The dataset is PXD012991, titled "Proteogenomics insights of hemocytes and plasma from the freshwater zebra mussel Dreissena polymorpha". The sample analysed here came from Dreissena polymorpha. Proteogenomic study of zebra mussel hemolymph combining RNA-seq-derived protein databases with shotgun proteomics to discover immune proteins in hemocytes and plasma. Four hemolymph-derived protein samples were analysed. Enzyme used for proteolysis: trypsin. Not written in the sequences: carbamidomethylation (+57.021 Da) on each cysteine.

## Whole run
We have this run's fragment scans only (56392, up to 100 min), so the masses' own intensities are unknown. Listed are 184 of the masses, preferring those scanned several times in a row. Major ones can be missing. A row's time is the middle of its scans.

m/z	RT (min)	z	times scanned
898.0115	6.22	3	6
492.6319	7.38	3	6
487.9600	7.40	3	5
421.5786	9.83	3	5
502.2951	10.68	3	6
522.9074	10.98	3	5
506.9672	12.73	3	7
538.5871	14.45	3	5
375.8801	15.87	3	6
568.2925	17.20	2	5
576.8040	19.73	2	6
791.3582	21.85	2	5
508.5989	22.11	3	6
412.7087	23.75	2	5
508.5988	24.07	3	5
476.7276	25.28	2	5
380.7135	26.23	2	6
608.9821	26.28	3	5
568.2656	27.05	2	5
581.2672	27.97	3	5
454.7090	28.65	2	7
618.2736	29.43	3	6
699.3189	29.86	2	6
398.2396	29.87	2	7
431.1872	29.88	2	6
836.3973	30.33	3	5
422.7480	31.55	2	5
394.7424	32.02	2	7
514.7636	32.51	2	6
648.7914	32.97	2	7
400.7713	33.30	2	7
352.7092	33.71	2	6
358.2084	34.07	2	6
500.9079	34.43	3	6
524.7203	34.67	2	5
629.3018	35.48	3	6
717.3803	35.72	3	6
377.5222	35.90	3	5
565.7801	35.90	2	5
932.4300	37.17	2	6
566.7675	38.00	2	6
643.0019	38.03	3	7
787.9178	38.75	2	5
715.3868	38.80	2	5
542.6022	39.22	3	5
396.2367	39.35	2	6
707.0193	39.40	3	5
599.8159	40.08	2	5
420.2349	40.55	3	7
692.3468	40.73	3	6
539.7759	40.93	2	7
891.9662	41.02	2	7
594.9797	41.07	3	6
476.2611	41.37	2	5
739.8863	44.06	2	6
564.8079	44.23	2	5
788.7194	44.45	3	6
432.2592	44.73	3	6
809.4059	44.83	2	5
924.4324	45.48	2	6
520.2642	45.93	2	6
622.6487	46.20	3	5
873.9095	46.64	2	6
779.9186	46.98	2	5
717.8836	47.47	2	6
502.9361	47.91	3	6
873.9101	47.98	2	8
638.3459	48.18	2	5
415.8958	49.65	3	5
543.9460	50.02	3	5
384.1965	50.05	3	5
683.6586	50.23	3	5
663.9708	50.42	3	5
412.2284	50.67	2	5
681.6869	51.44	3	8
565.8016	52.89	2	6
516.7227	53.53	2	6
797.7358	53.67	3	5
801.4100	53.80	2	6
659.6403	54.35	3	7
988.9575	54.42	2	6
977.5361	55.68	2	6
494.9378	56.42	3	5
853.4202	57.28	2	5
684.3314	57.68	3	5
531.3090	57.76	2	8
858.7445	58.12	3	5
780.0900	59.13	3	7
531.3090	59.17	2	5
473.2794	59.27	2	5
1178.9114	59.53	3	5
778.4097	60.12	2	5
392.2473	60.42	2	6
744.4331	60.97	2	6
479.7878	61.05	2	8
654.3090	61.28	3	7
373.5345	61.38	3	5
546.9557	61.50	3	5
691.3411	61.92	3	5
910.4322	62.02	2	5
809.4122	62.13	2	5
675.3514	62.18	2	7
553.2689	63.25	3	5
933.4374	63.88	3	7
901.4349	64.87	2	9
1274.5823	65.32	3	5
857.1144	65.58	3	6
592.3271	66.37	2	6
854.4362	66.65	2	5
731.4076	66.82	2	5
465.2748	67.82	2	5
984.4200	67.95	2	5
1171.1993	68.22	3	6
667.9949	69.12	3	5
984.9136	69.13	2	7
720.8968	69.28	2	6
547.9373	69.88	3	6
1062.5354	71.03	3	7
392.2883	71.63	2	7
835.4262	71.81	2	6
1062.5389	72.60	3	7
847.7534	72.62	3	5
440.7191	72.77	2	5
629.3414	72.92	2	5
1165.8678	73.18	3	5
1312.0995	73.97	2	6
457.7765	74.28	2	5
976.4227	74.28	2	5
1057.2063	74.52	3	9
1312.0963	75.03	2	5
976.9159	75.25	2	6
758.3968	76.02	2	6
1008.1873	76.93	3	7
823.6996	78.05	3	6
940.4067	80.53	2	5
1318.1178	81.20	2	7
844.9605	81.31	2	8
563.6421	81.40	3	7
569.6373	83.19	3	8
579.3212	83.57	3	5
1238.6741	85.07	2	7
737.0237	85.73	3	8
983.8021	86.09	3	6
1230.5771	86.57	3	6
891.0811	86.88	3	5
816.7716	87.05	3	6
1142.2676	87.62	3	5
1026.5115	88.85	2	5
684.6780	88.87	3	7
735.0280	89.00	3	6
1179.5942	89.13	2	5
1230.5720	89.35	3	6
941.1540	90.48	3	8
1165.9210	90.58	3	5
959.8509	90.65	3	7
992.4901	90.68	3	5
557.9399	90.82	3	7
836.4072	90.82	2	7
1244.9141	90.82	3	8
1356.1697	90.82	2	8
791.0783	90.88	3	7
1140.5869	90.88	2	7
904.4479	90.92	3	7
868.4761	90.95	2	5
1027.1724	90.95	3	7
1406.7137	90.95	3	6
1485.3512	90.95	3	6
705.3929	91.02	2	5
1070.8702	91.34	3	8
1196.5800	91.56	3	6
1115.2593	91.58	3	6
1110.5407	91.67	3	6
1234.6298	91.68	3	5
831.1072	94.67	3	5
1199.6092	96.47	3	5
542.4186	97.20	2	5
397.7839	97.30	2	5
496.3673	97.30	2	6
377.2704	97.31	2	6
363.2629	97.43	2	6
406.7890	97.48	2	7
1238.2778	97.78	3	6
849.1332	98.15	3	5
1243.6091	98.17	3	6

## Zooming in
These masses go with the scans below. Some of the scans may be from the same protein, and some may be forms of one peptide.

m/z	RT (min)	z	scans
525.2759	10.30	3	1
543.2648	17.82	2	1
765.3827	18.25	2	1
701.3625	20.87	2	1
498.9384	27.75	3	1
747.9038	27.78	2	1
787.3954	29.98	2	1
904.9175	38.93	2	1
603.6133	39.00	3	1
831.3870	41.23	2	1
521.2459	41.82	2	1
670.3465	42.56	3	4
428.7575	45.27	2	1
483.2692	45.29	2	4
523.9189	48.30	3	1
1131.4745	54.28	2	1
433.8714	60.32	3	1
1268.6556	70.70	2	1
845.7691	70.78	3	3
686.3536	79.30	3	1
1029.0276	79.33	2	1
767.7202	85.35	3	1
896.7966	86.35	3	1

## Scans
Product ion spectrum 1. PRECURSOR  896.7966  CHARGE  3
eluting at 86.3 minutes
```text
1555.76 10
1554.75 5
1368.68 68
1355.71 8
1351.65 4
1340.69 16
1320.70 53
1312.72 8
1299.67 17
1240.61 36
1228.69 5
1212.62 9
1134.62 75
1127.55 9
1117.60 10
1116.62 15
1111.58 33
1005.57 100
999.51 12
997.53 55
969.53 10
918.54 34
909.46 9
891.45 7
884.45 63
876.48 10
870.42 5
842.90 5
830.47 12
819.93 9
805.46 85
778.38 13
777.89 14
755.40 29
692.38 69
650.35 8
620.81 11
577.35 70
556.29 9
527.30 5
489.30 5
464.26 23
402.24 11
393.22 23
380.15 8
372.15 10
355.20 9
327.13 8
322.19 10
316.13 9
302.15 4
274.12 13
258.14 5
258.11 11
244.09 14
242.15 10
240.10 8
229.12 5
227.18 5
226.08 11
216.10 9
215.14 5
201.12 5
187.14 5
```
Best match: IQERIDEINEQWESLIDLAAFR
Posterior probability: 99%
Also possible: none in contention
From: Uncharacterized protein (DPMN_099620, A0A9D4R7E4)
Annotated peaks: SL internal 201.12, NE-CO internal 216.10, NE-H2O internal 226.08, LI internal 227.18, ID internal 229.12, QE-H2O internal 240.10, b2 242.15, NE internal 244.09, QE internal 258.11, WE internal 316.13, y2 322.19, NEQ internal 372.15, y3 393.22, y4 464.26, b4 527.30, b9^2 556.29, y5 577.35, b10^2 620.81, y6 692.38, b6 755.40, b12^2 777.89, y7 805.46, b7 884.45, y8 918.54, b8 997.53, y9 1005.57, b9 1111.58, y10-NH3 1117.60, y10 1134.62, a10 1212.62, b10 1240.61, y11 1320.70, a11 1340.69, b11-NH3 1351.65, b11 1368.68, b12 1554.75

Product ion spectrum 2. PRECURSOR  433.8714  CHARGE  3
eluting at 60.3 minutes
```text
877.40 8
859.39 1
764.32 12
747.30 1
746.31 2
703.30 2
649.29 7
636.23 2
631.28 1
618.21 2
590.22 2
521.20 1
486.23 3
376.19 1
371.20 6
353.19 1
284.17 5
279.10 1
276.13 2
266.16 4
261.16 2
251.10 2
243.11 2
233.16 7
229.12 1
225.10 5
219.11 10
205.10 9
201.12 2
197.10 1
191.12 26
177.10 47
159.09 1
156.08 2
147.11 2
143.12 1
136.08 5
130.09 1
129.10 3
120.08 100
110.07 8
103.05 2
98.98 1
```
Best match: GFAFLDYDSHK
Posterior probability: 99%
Also possible: none in contention
From: RRM domain-containing protein (DPMN_042834, A0A9D4HZ43)
Annotated peaks: imm. H 110.07, imm. F 120.08, y1-H2O 129.10, y1-NH3 130.09, imm. Y 136.08, y1 147.11, a2 177.10, FA-CO internal 191.12, SH-CO internal 197.10, LD-CO internal 201.12, b2 205.10, FA internal 219.11, SH internal 225.10, LD internal 229.12, FL-CO internal 233.16, DY-CO internal 251.10, FL internal 261.16, y2-H2O 266.16, b3 276.13, DY internal 279.10, y2 284.17, y3-H2O 353.19, y3 371.20, FLD internal 376.19, y4 486.23, y5-H2O 631.28, y5 649.29, y6-H2O 746.31, y6 764.32, y7-H2O 859.39, y7 877.40

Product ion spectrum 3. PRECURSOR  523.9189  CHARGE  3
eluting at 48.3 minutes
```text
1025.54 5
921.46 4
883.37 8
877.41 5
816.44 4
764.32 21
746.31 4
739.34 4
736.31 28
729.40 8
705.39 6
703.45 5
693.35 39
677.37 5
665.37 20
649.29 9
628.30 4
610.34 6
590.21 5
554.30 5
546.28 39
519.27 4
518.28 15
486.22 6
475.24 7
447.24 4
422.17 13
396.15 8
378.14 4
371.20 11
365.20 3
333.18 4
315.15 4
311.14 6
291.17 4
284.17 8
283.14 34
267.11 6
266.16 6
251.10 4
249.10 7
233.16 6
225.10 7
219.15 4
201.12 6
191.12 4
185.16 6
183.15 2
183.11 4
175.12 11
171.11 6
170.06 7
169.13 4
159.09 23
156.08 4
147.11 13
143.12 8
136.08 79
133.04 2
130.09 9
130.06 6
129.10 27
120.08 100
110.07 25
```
Relative to scan 2, the neutral mass is about 270.14 Da heavier. The peaks in common include scan 2's y1, y2, y3, y5, y6 and y7. Shifted by that mass: scan 2's b2 to 475.24 (b4 here), b3 to 546.28 (b5 here).
Best match: NRGFAFLDYDSHK
Posterior probability: 99%
Also possible: none in contention
From: RRM domain-containing protein (DPMN_042834, A0A9D4HZ43)
Annotated peaks: imm. H 110.07, imm. F 120.08, y1-H2O 129.10, y1-NH3 130.09, imm. Y 136.08, y1 147.11, b3-NH3^2 156.08, SH internal 225.10, y2-H2O 266.16, y2 284.17, y3 371.20, a4 447.24, b4 475.24, a5 518.28, b5 546.28, y5 649.29, b6 693.35, y6-H2O 746.31, y6 764.32, y7 877.41, b8 921.46

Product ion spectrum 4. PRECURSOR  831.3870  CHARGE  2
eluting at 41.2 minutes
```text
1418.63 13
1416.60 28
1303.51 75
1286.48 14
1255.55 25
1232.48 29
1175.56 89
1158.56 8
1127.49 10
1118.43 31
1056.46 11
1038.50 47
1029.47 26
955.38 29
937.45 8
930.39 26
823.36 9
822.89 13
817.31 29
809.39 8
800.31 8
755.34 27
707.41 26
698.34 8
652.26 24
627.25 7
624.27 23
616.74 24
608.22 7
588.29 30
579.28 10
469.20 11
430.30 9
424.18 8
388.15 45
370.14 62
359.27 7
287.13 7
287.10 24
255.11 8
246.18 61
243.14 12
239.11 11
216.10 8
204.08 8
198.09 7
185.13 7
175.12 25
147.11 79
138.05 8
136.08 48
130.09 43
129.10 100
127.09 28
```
Best match: DGNTVHTDDYNALVK
Posterior probability: 90%
Also possible: none in contention
From: RRM domain-containing protein (DPMN_042834, A0A9D4HZ43)
Annotated peaks: y1-H2O 129.10, y1-NH3 130.09, imm. Y 136.08, y1 147.11, AL internal 185.13, NT-H2O internal 198.09, NT internal 216.10, HT internal 239.11, y2 246.18, b3 287.10, y3 359.27, b4-H2O 370.14, b4 388.15, y4 430.30, b5-H2O 469.20, y10-H2O^2 579.28, y10^2 588.29, b11^2 616.74, b6 624.27, b12^2 652.26, y6 707.41, prec-NH3^2 822.89, y8 937.45, b9 955.38, y9 1038.50, b10 1118.43, y10-NH3 1158.56, y10 1175.56, b11 1232.48, b12-NH3 1286.48, b12 1303.51, b13 1416.60

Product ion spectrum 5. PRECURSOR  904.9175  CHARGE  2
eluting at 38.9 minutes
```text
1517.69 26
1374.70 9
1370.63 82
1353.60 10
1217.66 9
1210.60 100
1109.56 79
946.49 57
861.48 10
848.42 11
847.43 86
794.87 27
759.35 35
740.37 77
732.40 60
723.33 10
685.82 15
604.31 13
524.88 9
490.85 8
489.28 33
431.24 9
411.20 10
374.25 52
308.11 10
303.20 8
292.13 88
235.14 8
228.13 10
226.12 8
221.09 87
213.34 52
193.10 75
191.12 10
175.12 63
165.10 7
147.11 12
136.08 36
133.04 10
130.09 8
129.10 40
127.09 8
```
Best match: GYAFCTYVDKDDAKR
Posterior probability: 99%
Also possible: none in contention
From: RRM domain-containing protein (DPMN_042834, A0A9D4HZ43)
Annotated peaks: imm. C(cam) 133.04, imm. Y 136.08, y1 175.12, a2 193.10, b2 221.09, b3 292.13, FC internal 308.11, y3 374.25, y4 489.28, y5 604.31, y11^2 685.82, y6 732.40, y12^2 759.35, y13^2 794.87, y7 847.43, y8 946.49, y9 1109.56, y10 1210.60, y11-NH3 1353.60, y11 1370.63, y12 1517.69

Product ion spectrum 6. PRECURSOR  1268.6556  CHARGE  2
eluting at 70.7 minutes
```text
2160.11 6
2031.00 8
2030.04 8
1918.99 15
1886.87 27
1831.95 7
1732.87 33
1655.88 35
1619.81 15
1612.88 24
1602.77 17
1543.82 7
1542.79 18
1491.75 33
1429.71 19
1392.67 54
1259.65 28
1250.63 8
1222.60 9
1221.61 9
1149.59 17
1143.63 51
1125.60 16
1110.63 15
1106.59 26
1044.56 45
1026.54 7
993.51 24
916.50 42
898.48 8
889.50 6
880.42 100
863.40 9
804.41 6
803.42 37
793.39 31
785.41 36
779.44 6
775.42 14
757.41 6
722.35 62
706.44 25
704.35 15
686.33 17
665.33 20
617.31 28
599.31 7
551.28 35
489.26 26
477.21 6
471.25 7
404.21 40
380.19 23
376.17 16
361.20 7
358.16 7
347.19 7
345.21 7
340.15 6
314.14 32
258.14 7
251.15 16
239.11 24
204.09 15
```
Best match: HTHLQSVLQVGNDLISAGNFGAEK via the M+1 peak
Posterior probability: 99%
Also possible: none in contention
From: Uncharacterized protein (DPMN_099620, A0A9D4R7E4)
Annotated peaks: b2 239.11, HL internal 251.15, y2-H2O 258.14, y3 347.19, b3-H2O 358.16, b3 376.17, y4 404.21, b4-H2O 471.25, b4 489.26, y5 551.28, b5-H2O 599.31, b5 617.31, y6 665.33, b6-H2O 686.33, b6 704.35, y7 722.35, a7 775.42, b7-H2O 785.41, y8 793.39, b7 803.42, y9-NH3 863.40, y9 880.42, b8-H2O 898.48, b8 916.50, y10 993.51, b9-H2O 1026.54, b9 1044.56, y11 1106.59, b10-H2O 1125.60, b10 1143.63, y12 1221.61, y12+i 1222.60, prec-NH3^2 1259.65, y14 1392.67, b13 1429.71, y15 1491.75, b14 1542.79, y16-NH3 1602.77, y16 1619.81, b15 1655.88, y17 1732.87, y18 1831.95, y19 1918.99, y20-NH3 2030.04, y21 2160.11

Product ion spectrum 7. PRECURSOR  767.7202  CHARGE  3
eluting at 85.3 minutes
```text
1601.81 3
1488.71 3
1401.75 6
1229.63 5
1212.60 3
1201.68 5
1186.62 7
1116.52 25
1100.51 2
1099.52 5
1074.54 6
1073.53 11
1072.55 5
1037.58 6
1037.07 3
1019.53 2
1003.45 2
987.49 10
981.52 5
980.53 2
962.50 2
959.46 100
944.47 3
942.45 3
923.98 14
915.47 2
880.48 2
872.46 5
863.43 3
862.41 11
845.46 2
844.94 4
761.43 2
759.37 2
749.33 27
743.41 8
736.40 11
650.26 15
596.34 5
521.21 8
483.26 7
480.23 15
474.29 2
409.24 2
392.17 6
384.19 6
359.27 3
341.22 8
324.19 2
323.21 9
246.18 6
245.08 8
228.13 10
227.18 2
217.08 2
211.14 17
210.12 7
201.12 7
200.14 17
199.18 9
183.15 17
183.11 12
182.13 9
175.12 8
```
Best match: IPK[Carbamyl]DVFEDELIPLVEECGR
Posterior probability: 80%
Also possible: none of these [20%]
From: RRM domain-containing protein (DPMN_042834, A0A9D4HZ43), if the peptide is right
Annotated peaks: y1 175.12, b3-NH3^2 183.11, a2 183.15, LI-CO internal 199.18, b2 211.14, ED-CO internal 217.08, LI internal 227.18, ED internal 245.08, PK[Carbamyl]D internal 384.19, y3 392.17, y8^2 480.23, PK[Carbamyl]DV internal 483.26, y4 521.21, b5 596.34, y5 650.26, b6 743.41, y6 749.33, PK[Carbamyl]DVFE internal 759.37, y7 862.41, b7 872.46, y8 959.46, b8 987.49, y9 1072.55, b9 1116.52

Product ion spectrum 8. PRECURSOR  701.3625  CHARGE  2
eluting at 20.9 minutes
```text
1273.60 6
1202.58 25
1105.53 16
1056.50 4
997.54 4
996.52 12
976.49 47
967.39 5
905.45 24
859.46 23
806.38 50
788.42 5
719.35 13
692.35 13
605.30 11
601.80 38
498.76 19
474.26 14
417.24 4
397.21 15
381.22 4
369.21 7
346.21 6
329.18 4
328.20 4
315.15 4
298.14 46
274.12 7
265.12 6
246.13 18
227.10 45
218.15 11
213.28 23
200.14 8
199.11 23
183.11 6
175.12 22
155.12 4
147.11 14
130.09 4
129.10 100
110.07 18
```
Best match: KAPEAVSNMGAQAK
Posterior probability: 99%
Also possible: none in contention
From: RRM domain-containing protein (DPMN_042834, A0A9D4HZ43)
Annotated peaks: y1-H2O 129.10, y1-NH3 130.09, y1 147.11, b2-NH3 183.11, PE-CO internal 199.11, b2 200.14, y2 218.15, PE internal 227.10, APE internal 298.14, y3-NH3 329.18, y3 346.21, PEAV internal 397.21, y4 417.24, y5 474.26, y12^2 601.80, y6 605.30, prec-H2O^2 692.35, y7 719.35, y8 806.38, y9 905.45, y10 976.49, b11 1056.50, y11 1105.53, y12 1202.58, y13 1273.60

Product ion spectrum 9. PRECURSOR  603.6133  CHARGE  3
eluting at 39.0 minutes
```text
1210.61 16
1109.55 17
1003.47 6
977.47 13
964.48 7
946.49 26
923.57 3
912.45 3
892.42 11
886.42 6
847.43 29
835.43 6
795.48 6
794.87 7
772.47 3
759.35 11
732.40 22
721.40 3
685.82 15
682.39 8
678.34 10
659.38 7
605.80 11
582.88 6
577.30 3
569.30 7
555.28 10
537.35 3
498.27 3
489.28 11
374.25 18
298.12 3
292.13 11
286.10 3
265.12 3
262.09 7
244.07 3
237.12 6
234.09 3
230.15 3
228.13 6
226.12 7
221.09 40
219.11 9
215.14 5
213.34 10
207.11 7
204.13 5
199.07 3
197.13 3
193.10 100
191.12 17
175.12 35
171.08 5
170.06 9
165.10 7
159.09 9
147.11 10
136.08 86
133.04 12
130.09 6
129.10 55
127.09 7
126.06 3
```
The same neutral mass as scan 5, at another charge and at about the same time. Shared peaks include scan 5's y6, y7, y8, y9, y10, y11^2, y12^2 and y13^2.
Best match: GYAFCTYVDKDDAKR
Posterior probability: 99%
Also possible: none in contention
From: RRM domain-containing protein (DPMN_042834, A0A9D4HZ43)
Annotated peaks: imm. C(cam) 133.04, imm. Y 136.08, y1 175.12, AF-CO internal 191.12, a2 193.10, AF internal 219.11, b2 221.09, CT-CO internal 234.09, TY-CO internal 237.12, CT-H2O internal 244.07, CT internal 262.09, TY internal 265.12, b3 292.13, y3 374.25, y4 489.28, y9^2 555.28, y10^2 605.80, y11^2 685.82, y6 732.40, y12^2 759.35, y13^2 794.87, y7 847.43, y8 946.49, y9 1109.55, y10 1210.61

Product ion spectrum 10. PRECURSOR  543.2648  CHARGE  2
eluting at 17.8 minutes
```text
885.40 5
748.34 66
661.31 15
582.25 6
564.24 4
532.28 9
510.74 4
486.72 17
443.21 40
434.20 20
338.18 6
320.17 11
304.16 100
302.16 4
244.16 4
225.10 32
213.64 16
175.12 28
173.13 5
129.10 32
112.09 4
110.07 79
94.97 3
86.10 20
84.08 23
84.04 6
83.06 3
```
Best match: LSHSELDER
Posterior probability: 99%
Also possible: none in contention
From: RRM domain-containing protein (DPMN_042834, A0A9D4HZ43)
Annotated peaks: imm. E-H2O 84.04, imm. L/I 86.10, imm. H 110.07, imm. R-NH3 112.09, a2 173.13, y1 175.12, SH internal 225.10, y2 304.16, b3-H2O 320.17, b3 338.18, y7-H2O^2 434.20, y7^2 443.21, y8^2 486.72, y4 532.28, y5 661.31, y6 748.34, y7 885.40

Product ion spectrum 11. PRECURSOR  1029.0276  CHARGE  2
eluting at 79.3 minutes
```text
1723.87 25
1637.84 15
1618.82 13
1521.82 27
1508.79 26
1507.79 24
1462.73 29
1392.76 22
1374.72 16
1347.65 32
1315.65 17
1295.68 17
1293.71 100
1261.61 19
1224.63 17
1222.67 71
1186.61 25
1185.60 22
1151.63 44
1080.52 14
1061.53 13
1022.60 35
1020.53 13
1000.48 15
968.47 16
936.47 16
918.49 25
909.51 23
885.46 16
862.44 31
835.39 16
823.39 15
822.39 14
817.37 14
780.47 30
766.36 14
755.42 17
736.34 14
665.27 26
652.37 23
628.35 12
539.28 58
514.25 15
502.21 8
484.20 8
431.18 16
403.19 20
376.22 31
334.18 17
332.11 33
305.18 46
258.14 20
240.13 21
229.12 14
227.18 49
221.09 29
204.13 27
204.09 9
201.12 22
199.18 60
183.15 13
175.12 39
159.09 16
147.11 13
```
Best match: YGISEDVAAELEKIYATGK
Posterior probability: 99%
Also possible: none in contention
From: RRM domain-containing protein (DPMN_042834, A0A9D4HZ43)
Annotated peaks: y1 147.11, IS internal 201.12, y2 204.13, b2 221.09, EK-H2O internal 240.13, EK internal 258.14, y3 305.18, SED internal 332.11, b3 334.18, y4 376.22, b4-H2O 403.19, SEDV internal 431.18, y5 539.28, y6 652.37, b6 665.27, y7 780.47, b8-H2O 817.37, b8 835.39, y16^2 862.44, y8 909.51, prec-NH3^2 1020.53, y9 1022.60, y10 1151.63, y11 1222.67, y12 1293.71, y13 1392.76, y14 1507.79, y14+i 1508.79, y15-H2O 1618.82, y16 1723.87

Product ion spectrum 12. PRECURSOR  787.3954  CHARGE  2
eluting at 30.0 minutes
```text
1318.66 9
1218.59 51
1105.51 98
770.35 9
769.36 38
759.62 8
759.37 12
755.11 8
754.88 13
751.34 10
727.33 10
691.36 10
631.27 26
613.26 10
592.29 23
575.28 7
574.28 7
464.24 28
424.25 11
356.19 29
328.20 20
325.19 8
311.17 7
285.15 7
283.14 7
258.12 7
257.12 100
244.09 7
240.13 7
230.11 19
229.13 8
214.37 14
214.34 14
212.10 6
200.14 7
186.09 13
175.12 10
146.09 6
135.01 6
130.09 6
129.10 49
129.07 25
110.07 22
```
Best match: AGQVLGNNEVQSTEK
Posterior probability: 99%
Also possible: none in contention
From: Uncharacterized protein (DPMN_103516, A0A9D4H875)
Annotated peaks: b2 129.07, y1-H2O 129.10, y1-NH3 130.09, GQ internal 186.09, a3 229.13, NE internal 244.09, b3 257.12, GQV internal 285.15, a4 328.20, b4 356.19, y4 464.24, y5-H2O 574.28, y5 592.29, y6 691.36, y10 1105.51, y11 1218.59

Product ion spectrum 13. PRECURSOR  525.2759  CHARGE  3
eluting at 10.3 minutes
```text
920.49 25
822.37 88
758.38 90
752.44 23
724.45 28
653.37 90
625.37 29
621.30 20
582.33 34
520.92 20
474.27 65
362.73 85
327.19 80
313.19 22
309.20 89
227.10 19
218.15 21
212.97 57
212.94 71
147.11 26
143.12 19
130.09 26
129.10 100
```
Relative to scan 8, the neutral mass is about 172.10 Da heavier. Shared peaks include scan 8's y1, y2 and y5.
Best match: RKAPEAVSNM[Oxidation]GAQAK
Posterior probability: 99%
Also possible: none in contention
From: RRM domain-containing protein (DPMN_042834, A0A9D4HZ43)
Annotated peaks: y1-H2O 129.10, y1-NH3 130.09, y1 147.11, y2 218.15, PE internal 227.10, b6^2 327.19, y5 474.27, b5 582.33, y6 621.30, a6 625.37, b6 653.37, b7 752.44, y8-CH4SO 758.38, y8 822.37

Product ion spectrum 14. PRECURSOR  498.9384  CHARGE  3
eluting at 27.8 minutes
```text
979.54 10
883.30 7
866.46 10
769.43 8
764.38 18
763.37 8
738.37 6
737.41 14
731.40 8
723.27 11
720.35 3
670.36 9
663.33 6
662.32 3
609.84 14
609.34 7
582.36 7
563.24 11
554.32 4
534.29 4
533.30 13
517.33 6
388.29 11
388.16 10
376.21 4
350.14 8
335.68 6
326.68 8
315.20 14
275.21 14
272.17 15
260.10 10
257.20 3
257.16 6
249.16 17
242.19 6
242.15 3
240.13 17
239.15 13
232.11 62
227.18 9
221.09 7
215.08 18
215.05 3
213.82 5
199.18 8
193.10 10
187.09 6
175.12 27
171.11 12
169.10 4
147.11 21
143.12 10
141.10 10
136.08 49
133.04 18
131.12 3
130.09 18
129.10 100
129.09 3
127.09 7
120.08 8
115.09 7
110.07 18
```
Best match: CVQKLEGYEIKK
Posterior probability: 99%
Also possible: none in contention
From: RRM domain-containing protein (DPMN_042834, A0A9D4HZ43)
Annotated peaks: y1-H2O 129.10, y1-NH3 130.09, a1 133.04, imm. Y 136.08, y1 147.11, a2 232.11, y2-H2O 257.20, b2 260.10, y2 275.21, EGY internal 350.14, b3 388.16, y3 388.29, y4 517.33, YEIK internal 534.29, y9^2 554.32, y10-H2O^2 609.34, y10-NH3^2 609.84, y6 737.41, y7 866.46, y8 979.54

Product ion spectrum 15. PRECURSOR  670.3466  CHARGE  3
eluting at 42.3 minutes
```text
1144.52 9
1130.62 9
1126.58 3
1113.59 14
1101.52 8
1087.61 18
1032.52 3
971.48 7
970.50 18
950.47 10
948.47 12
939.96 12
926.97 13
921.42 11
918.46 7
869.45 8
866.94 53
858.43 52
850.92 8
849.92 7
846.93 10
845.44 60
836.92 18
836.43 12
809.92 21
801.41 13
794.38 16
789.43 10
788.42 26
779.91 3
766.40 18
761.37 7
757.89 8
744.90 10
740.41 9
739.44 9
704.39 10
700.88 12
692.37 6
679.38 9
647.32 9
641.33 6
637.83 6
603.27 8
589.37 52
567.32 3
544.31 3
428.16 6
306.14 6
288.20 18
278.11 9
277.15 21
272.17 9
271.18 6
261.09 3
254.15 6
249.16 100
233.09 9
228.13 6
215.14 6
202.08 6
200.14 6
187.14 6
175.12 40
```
Best match: unassigned

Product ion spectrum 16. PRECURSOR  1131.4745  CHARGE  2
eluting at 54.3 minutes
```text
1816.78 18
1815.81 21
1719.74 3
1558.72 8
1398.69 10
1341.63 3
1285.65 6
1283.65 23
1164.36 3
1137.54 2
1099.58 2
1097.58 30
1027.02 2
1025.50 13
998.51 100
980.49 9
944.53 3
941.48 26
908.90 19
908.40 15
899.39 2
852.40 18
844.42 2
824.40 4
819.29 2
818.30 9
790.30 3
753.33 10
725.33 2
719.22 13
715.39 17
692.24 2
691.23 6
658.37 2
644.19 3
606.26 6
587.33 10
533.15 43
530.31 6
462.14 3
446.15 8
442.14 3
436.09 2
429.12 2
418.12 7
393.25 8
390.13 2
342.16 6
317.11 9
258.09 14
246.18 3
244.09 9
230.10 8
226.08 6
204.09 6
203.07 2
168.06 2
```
Best match: SDNEPCCDWVGPEGAGHFVK via the M+1 peak
Posterior probability: 99%
Also possible: none in contention
From: 6-phosphogluconate dehydrogenase, decarboxylating (DPMN_119591, A0A9D4GMA0)
Annotated peaks: b2 203.07, NE-H2O internal 226.08, PC-CO internal 230.10, NE internal 244.09, y2 246.18, PC internal 258.09, b3 317.11, GHF internal 342.16, y3 393.25, PCC internal 418.12, b4-NH3 429.12, b4 446.15, CDW internal 462.14, y4 530.31, PCCD internal 533.15, y5 587.33, y6 658.37, y7 715.39, PCCDW internal 719.22, PCCDWV internal 818.30, y16-H2O^2 899.39, y16^2 908.40, y16^2+i 908.90, y9 941.48, y10-H2O 980.49, y10 998.51, y11 1097.58, b9 1164.36, y12 1283.65, y13 1398.69, y14 1558.72, y16 1815.81

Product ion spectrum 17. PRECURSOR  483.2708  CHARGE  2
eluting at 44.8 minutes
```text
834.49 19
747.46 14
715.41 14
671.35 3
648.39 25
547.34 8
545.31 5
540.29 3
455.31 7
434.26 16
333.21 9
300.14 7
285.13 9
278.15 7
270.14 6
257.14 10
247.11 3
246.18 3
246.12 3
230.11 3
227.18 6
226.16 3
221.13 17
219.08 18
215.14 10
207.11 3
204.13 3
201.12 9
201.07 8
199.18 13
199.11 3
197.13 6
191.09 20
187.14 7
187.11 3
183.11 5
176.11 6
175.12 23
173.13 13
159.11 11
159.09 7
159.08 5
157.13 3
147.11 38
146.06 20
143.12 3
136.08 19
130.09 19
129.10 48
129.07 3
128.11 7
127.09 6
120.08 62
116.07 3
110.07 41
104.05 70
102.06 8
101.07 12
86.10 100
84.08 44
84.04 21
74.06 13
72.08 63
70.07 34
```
Best match: MSVTLTSVK
Posterior probability: 99%
Also possible: none in contention
From: Secreted protein (DPMN_029105, A0A9D4RF61)
Annotated peaks: imm. V 72.08, imm. T 74.06, imm. K-NH3 84.08, imm. L/I 86.10, imm. M 104.05, y1-H2O 129.10, y1-NH3 130.09, y1 147.11, SV-CO internal 159.11, VT-CO internal 173.13, VT-H2O internal 183.11, SV internal 187.11, TL-CO internal 187.14, a2 191.09, TL-H2O internal 197.13, b2-H2O 201.07, VT internal 201.12, TL internal 215.14, b2 219.08, y2 246.18, b3-H2O 300.14, y3 333.21, y4 434.26, y5 547.34, y6 648.39, y7 747.46, y8 834.49

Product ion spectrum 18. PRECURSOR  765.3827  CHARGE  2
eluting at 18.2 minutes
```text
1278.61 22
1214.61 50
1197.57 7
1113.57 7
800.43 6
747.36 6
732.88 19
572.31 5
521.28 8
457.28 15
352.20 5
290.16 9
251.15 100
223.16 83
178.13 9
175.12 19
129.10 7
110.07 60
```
Best match: none found

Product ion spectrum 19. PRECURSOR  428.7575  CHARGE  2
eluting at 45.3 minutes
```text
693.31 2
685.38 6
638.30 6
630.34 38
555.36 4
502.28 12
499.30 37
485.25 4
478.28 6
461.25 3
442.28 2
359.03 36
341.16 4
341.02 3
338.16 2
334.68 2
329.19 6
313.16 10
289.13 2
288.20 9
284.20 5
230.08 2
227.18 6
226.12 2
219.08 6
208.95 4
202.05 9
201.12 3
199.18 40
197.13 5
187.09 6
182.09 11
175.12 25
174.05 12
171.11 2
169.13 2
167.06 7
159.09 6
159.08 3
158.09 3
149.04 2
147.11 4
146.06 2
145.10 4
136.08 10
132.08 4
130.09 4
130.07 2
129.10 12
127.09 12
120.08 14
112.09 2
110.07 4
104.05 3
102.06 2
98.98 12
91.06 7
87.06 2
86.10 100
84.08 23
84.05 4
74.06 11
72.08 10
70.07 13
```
Best match: LIGAPVMR
Posterior probability: 90%
Also possible: none in contention
From: Uncharacterized protein (DPMN_103516, A0A9D4H875)
Annotated peaks: imm. P 70.07, imm. V 72.08, imm. L/I 86.10, imm. M 104.05, imm. R-NH3 112.09, y1-NH3 158.09, PV-CO internal 169.13, IG internal 171.11, y1 175.12, PV internal 197.13, a2 199.18, GAP internal 226.12, b2 227.18, b3 284.20, y2-NH3 289.13, y4-NH3 485.25, y4 502.28, y6 630.34

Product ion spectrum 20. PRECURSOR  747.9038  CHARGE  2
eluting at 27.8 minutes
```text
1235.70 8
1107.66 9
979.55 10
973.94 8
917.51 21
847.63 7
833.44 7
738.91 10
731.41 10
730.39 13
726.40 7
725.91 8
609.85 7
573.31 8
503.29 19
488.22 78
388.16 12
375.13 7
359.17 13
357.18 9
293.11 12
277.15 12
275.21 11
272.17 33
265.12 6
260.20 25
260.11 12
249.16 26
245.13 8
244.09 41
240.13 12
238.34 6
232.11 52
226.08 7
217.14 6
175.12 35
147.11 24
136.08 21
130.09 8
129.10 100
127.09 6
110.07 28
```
Same neutral mass as scan 14, in a different charge state and at about the same time. Shared peaks include that scan's b2, b3, y1, y2 and y8.
Best match: CVQKLEGYEIKK
Posterior probability: 90%
Also possible: none in contention
From: RRM domain-containing protein (DPMN_042834, A0A9D4HZ43)
Annotated peaks: y1-H2O 129.10, y1-NH3 130.09, imm. Y 136.08, y1 147.11, a2 232.11, b2 260.11, y2 275.21, b3 388.16, y10-NH3^2 609.85, prec-H2O^2 738.91, y8 979.55, y10 1235.70

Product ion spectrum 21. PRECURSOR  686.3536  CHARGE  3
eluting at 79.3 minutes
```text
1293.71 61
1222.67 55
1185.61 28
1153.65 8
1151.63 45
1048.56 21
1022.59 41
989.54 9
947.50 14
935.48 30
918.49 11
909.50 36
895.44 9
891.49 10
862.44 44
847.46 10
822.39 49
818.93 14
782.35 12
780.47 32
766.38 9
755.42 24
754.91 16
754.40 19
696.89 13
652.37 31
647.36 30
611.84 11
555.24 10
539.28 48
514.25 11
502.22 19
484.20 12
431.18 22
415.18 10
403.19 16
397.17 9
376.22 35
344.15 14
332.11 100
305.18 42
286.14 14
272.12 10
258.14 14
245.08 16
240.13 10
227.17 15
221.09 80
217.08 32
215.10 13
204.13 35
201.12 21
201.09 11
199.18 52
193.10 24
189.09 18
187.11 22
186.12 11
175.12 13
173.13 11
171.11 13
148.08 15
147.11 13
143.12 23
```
Same neutral mass as scan 11, at another charge and at about the same time. Shared peaks include scan 11's y6, y7, y8, y9, y10, y11, y12 and y16^2.
Best match: YGISEDVAAELEKIYATGK
Posterior probability: 99%
Also possible: none in contention
From: RRM domain-containing protein (DPMN_042834, A0A9D4HZ43)
Annotated peaks: GI-CO internal 143.12, y1 147.11, GI internal 171.11, IS-CO internal 173.13, y2-H2O 186.12, y2-NH3 187.11, SE-CO internal 189.09, a2 193.10, AE internal 201.09, IS internal 201.12, y2 204.13, DV internal 215.10, SE internal 217.08, b2 221.09, EK-H2O internal 240.13, ED internal 245.08, EK internal 258.14, AAE internal 272.12, DVA internal 286.14, y3 305.18, SED internal 332.11, EDV internal 344.15, y4 376.22, EDVA internal 415.18, SEDV internal 431.18, y5 539.28, y11^2 611.84, y12^2 647.36, y6 652.37, y13^2 696.89, y14^2 754.40, y7 780.47, y15^2 818.93, y16^2 862.44, y8-H2O 891.49, y8 909.50, y18^2 947.50, y9 1022.59, y10 1151.63, y11 1222.67, y12 1293.71

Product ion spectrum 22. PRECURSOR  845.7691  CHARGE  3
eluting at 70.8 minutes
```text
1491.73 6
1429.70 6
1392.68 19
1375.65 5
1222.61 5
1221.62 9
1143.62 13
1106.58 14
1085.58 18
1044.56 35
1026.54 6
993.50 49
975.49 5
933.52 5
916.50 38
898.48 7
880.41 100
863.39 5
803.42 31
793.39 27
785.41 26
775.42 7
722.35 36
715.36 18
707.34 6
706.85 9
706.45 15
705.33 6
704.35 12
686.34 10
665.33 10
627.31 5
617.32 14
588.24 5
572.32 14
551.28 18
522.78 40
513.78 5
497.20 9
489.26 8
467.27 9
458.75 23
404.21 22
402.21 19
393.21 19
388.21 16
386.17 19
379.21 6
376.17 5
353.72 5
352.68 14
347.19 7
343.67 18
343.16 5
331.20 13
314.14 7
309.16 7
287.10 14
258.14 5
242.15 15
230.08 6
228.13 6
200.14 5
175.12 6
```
Best match: HTHLQSVLQVGNDLISAGNFGAEK
Posterior probability: 99%
Also possible: none in contention
From: Uncharacterized protein (DPMN_099620, A0A9D4R7E4)
Annotated peaks: QV-CO internal 200.14, QV internal 228.13, ND internal 230.08, LQ internal 242.15, y2-H2O 258.14, GND internal 287.10, b5^2 309.16, NDL internal 343.16, b6-H2O^2 343.67, y3 347.19, b6^2 352.68, b3 376.17, HLQ internal 379.21, VGND internal 386.17, b7-H2O^2 393.21, b7^2 402.21, y4 404.21, b8^2 458.75, b4 489.26, b9-H2O^2 513.78, b9^2 522.78, y5 551.28, b10^2 572.32, b5 617.32, y6 665.33, b6-H2O 686.34, b6 704.35, y7-NH3 705.33, b13-NH3^2 706.85, b13^2 715.36, y7 722.35, a7 775.42, b7-H2O 785.41, y8 793.39, b7 803.42, y9-NH3 863.39, y9 880.41, b8-H2O 898.48, b8 916.50, y10-H2O 975.49, y10 993.50, b9-H2O 1026.54, b9 1044.56, y11 1106.58, b10 1143.62, y12 1221.62, y14-NH3 1375.65, y14 1392.68, b13 1429.70, y15 1491.73

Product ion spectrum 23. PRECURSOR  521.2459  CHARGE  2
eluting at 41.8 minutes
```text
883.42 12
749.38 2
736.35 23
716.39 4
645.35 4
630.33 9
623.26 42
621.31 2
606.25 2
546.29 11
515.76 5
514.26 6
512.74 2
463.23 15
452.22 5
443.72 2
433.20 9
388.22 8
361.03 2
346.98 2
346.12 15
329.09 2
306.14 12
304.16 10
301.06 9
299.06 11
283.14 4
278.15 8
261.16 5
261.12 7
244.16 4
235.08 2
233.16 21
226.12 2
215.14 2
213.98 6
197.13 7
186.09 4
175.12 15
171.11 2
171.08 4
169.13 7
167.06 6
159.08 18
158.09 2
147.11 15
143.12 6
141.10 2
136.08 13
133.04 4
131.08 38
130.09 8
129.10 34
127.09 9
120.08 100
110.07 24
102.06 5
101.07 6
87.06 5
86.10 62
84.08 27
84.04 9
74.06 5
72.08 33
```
Best match: SAFLCGQMK
Posterior probability: 99%
Also possible: none in contention
From: RRM domain-containing protein (DPMN_042834, A0A9D4HZ43)
Annotated peaks: imm. Q-NH3 84.04, imm. K-NH3 84.08, imm. L/I 86.10, imm. Q 101.07, imm. F 120.08, y1-H2O 129.10, y1-NH3 130.09, a2 131.08, imm. C(cam) 133.04, y1 147.11, GQ-CO internal 158.09, b2 159.08, GQ internal 186.09, FL-CO internal 233.16, y2-NH3 261.12, FL internal 261.16, y2 278.15, b3 306.14, CGQ internal 346.12, y4 463.23, y5 623.26, y6 736.35, y7 883.42

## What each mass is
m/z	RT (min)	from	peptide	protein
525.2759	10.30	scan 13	RKAPEAVSNM[Oxidation]GAQAK	RRM domain-containing protein (A0A9D4HZ43)
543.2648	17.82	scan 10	LSHSELDER	RRM domain-containing protein (A0A9D4HZ43)
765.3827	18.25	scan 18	unlabelled	-
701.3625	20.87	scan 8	KAPEAVSNMGAQAK	RRM domain-containing protein (A0A9D4HZ43)
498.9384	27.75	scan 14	CVQKLEGYEIKK	RRM domain-containing protein (A0A9D4HZ43)
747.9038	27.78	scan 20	CVQKLEGYEIKK	RRM domain-containing protein (A0A9D4HZ43)
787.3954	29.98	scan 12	AGQVLGNNEVQSTEK	Uncharacterized protein (A0A9D4H875)
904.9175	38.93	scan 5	GYAFCTYVDKDDAKR	RRM domain-containing protein (A0A9D4HZ43)
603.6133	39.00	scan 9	GYAFCTYVDKDDAKR	RRM domain-containing protein (A0A9D4HZ43)
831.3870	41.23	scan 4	DGNTVHTDDYNALVK	RRM domain-containing protein (A0A9D4HZ43)
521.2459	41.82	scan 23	SAFLCGQMK	RRM domain-containing protein (A0A9D4HZ43)
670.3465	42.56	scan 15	unlabelled	-
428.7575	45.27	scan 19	LIGAPVMR	Uncharacterized protein (A0A9D4H875)
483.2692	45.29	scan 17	MSVTLTSVK	Secreted protein (A0A9D4RF61)
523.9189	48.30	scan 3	NRGFAFLDYDSHK	RRM domain-containing protein (A0A9D4HZ43)
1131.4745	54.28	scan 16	SDNEPCCDWVGPEGAGHFVK via the M+1 peak	6-phosphogluconate dehydrogenase, decarboxylating (A0A9D4GMA0)
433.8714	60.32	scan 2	GFAFLDYDSHK	RRM domain-containing protein (A0A9D4HZ43)
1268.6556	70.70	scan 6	HTHLQSVLQVGNDLISAGNFGAEK via the M+1 peak	Uncharacterized protein (A0A9D4R7E4)
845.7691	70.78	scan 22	HTHLQSVLQVGNDLISAGNFGAEK	Uncharacterized protein (A0A9D4R7E4)
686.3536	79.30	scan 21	YGISEDVAAELEKIYATGK	RRM domain-containing protein (A0A9D4HZ43)
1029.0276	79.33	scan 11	YGISEDVAAELEKIYATGK	RRM domain-containing protein (A0A9D4HZ43)
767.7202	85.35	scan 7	IPK[Carbamyl]DVFEDELIPLVEECGR (uncertain)	RRM domain-containing protein (A0A9D4HZ43), if the peptide is right
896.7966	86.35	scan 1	IQERIDEINEQWESLIDLAAFR	Uncharacterized protein (A0A9D4R7E4)

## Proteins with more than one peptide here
- Scans 1, 6 and 22: 2 peptides of Uncharacterized protein (DPMN_099620, A0A9D4R7E4). These scans cover residues 9-54 of its 80 residues.
- Scans 2, 3, 4, 5, 8, 9, 10, 11, 13, 14, 20, 21 and 23: 10 peptides of RRM domain-containing protein (DPMN_042834, A0A9D4HZ43). These scans cover residues 17-59, 91-99, 201-227, 283-295 and 554-568 of its 636 residues. Scan 7 may belong here too.
- Scans 12 and 19: 2 peptides of Uncharacterized protein (DPMN_103516, A0A9D4H875). These scans cover residues 271-278 and 483-497 of its 579 residues.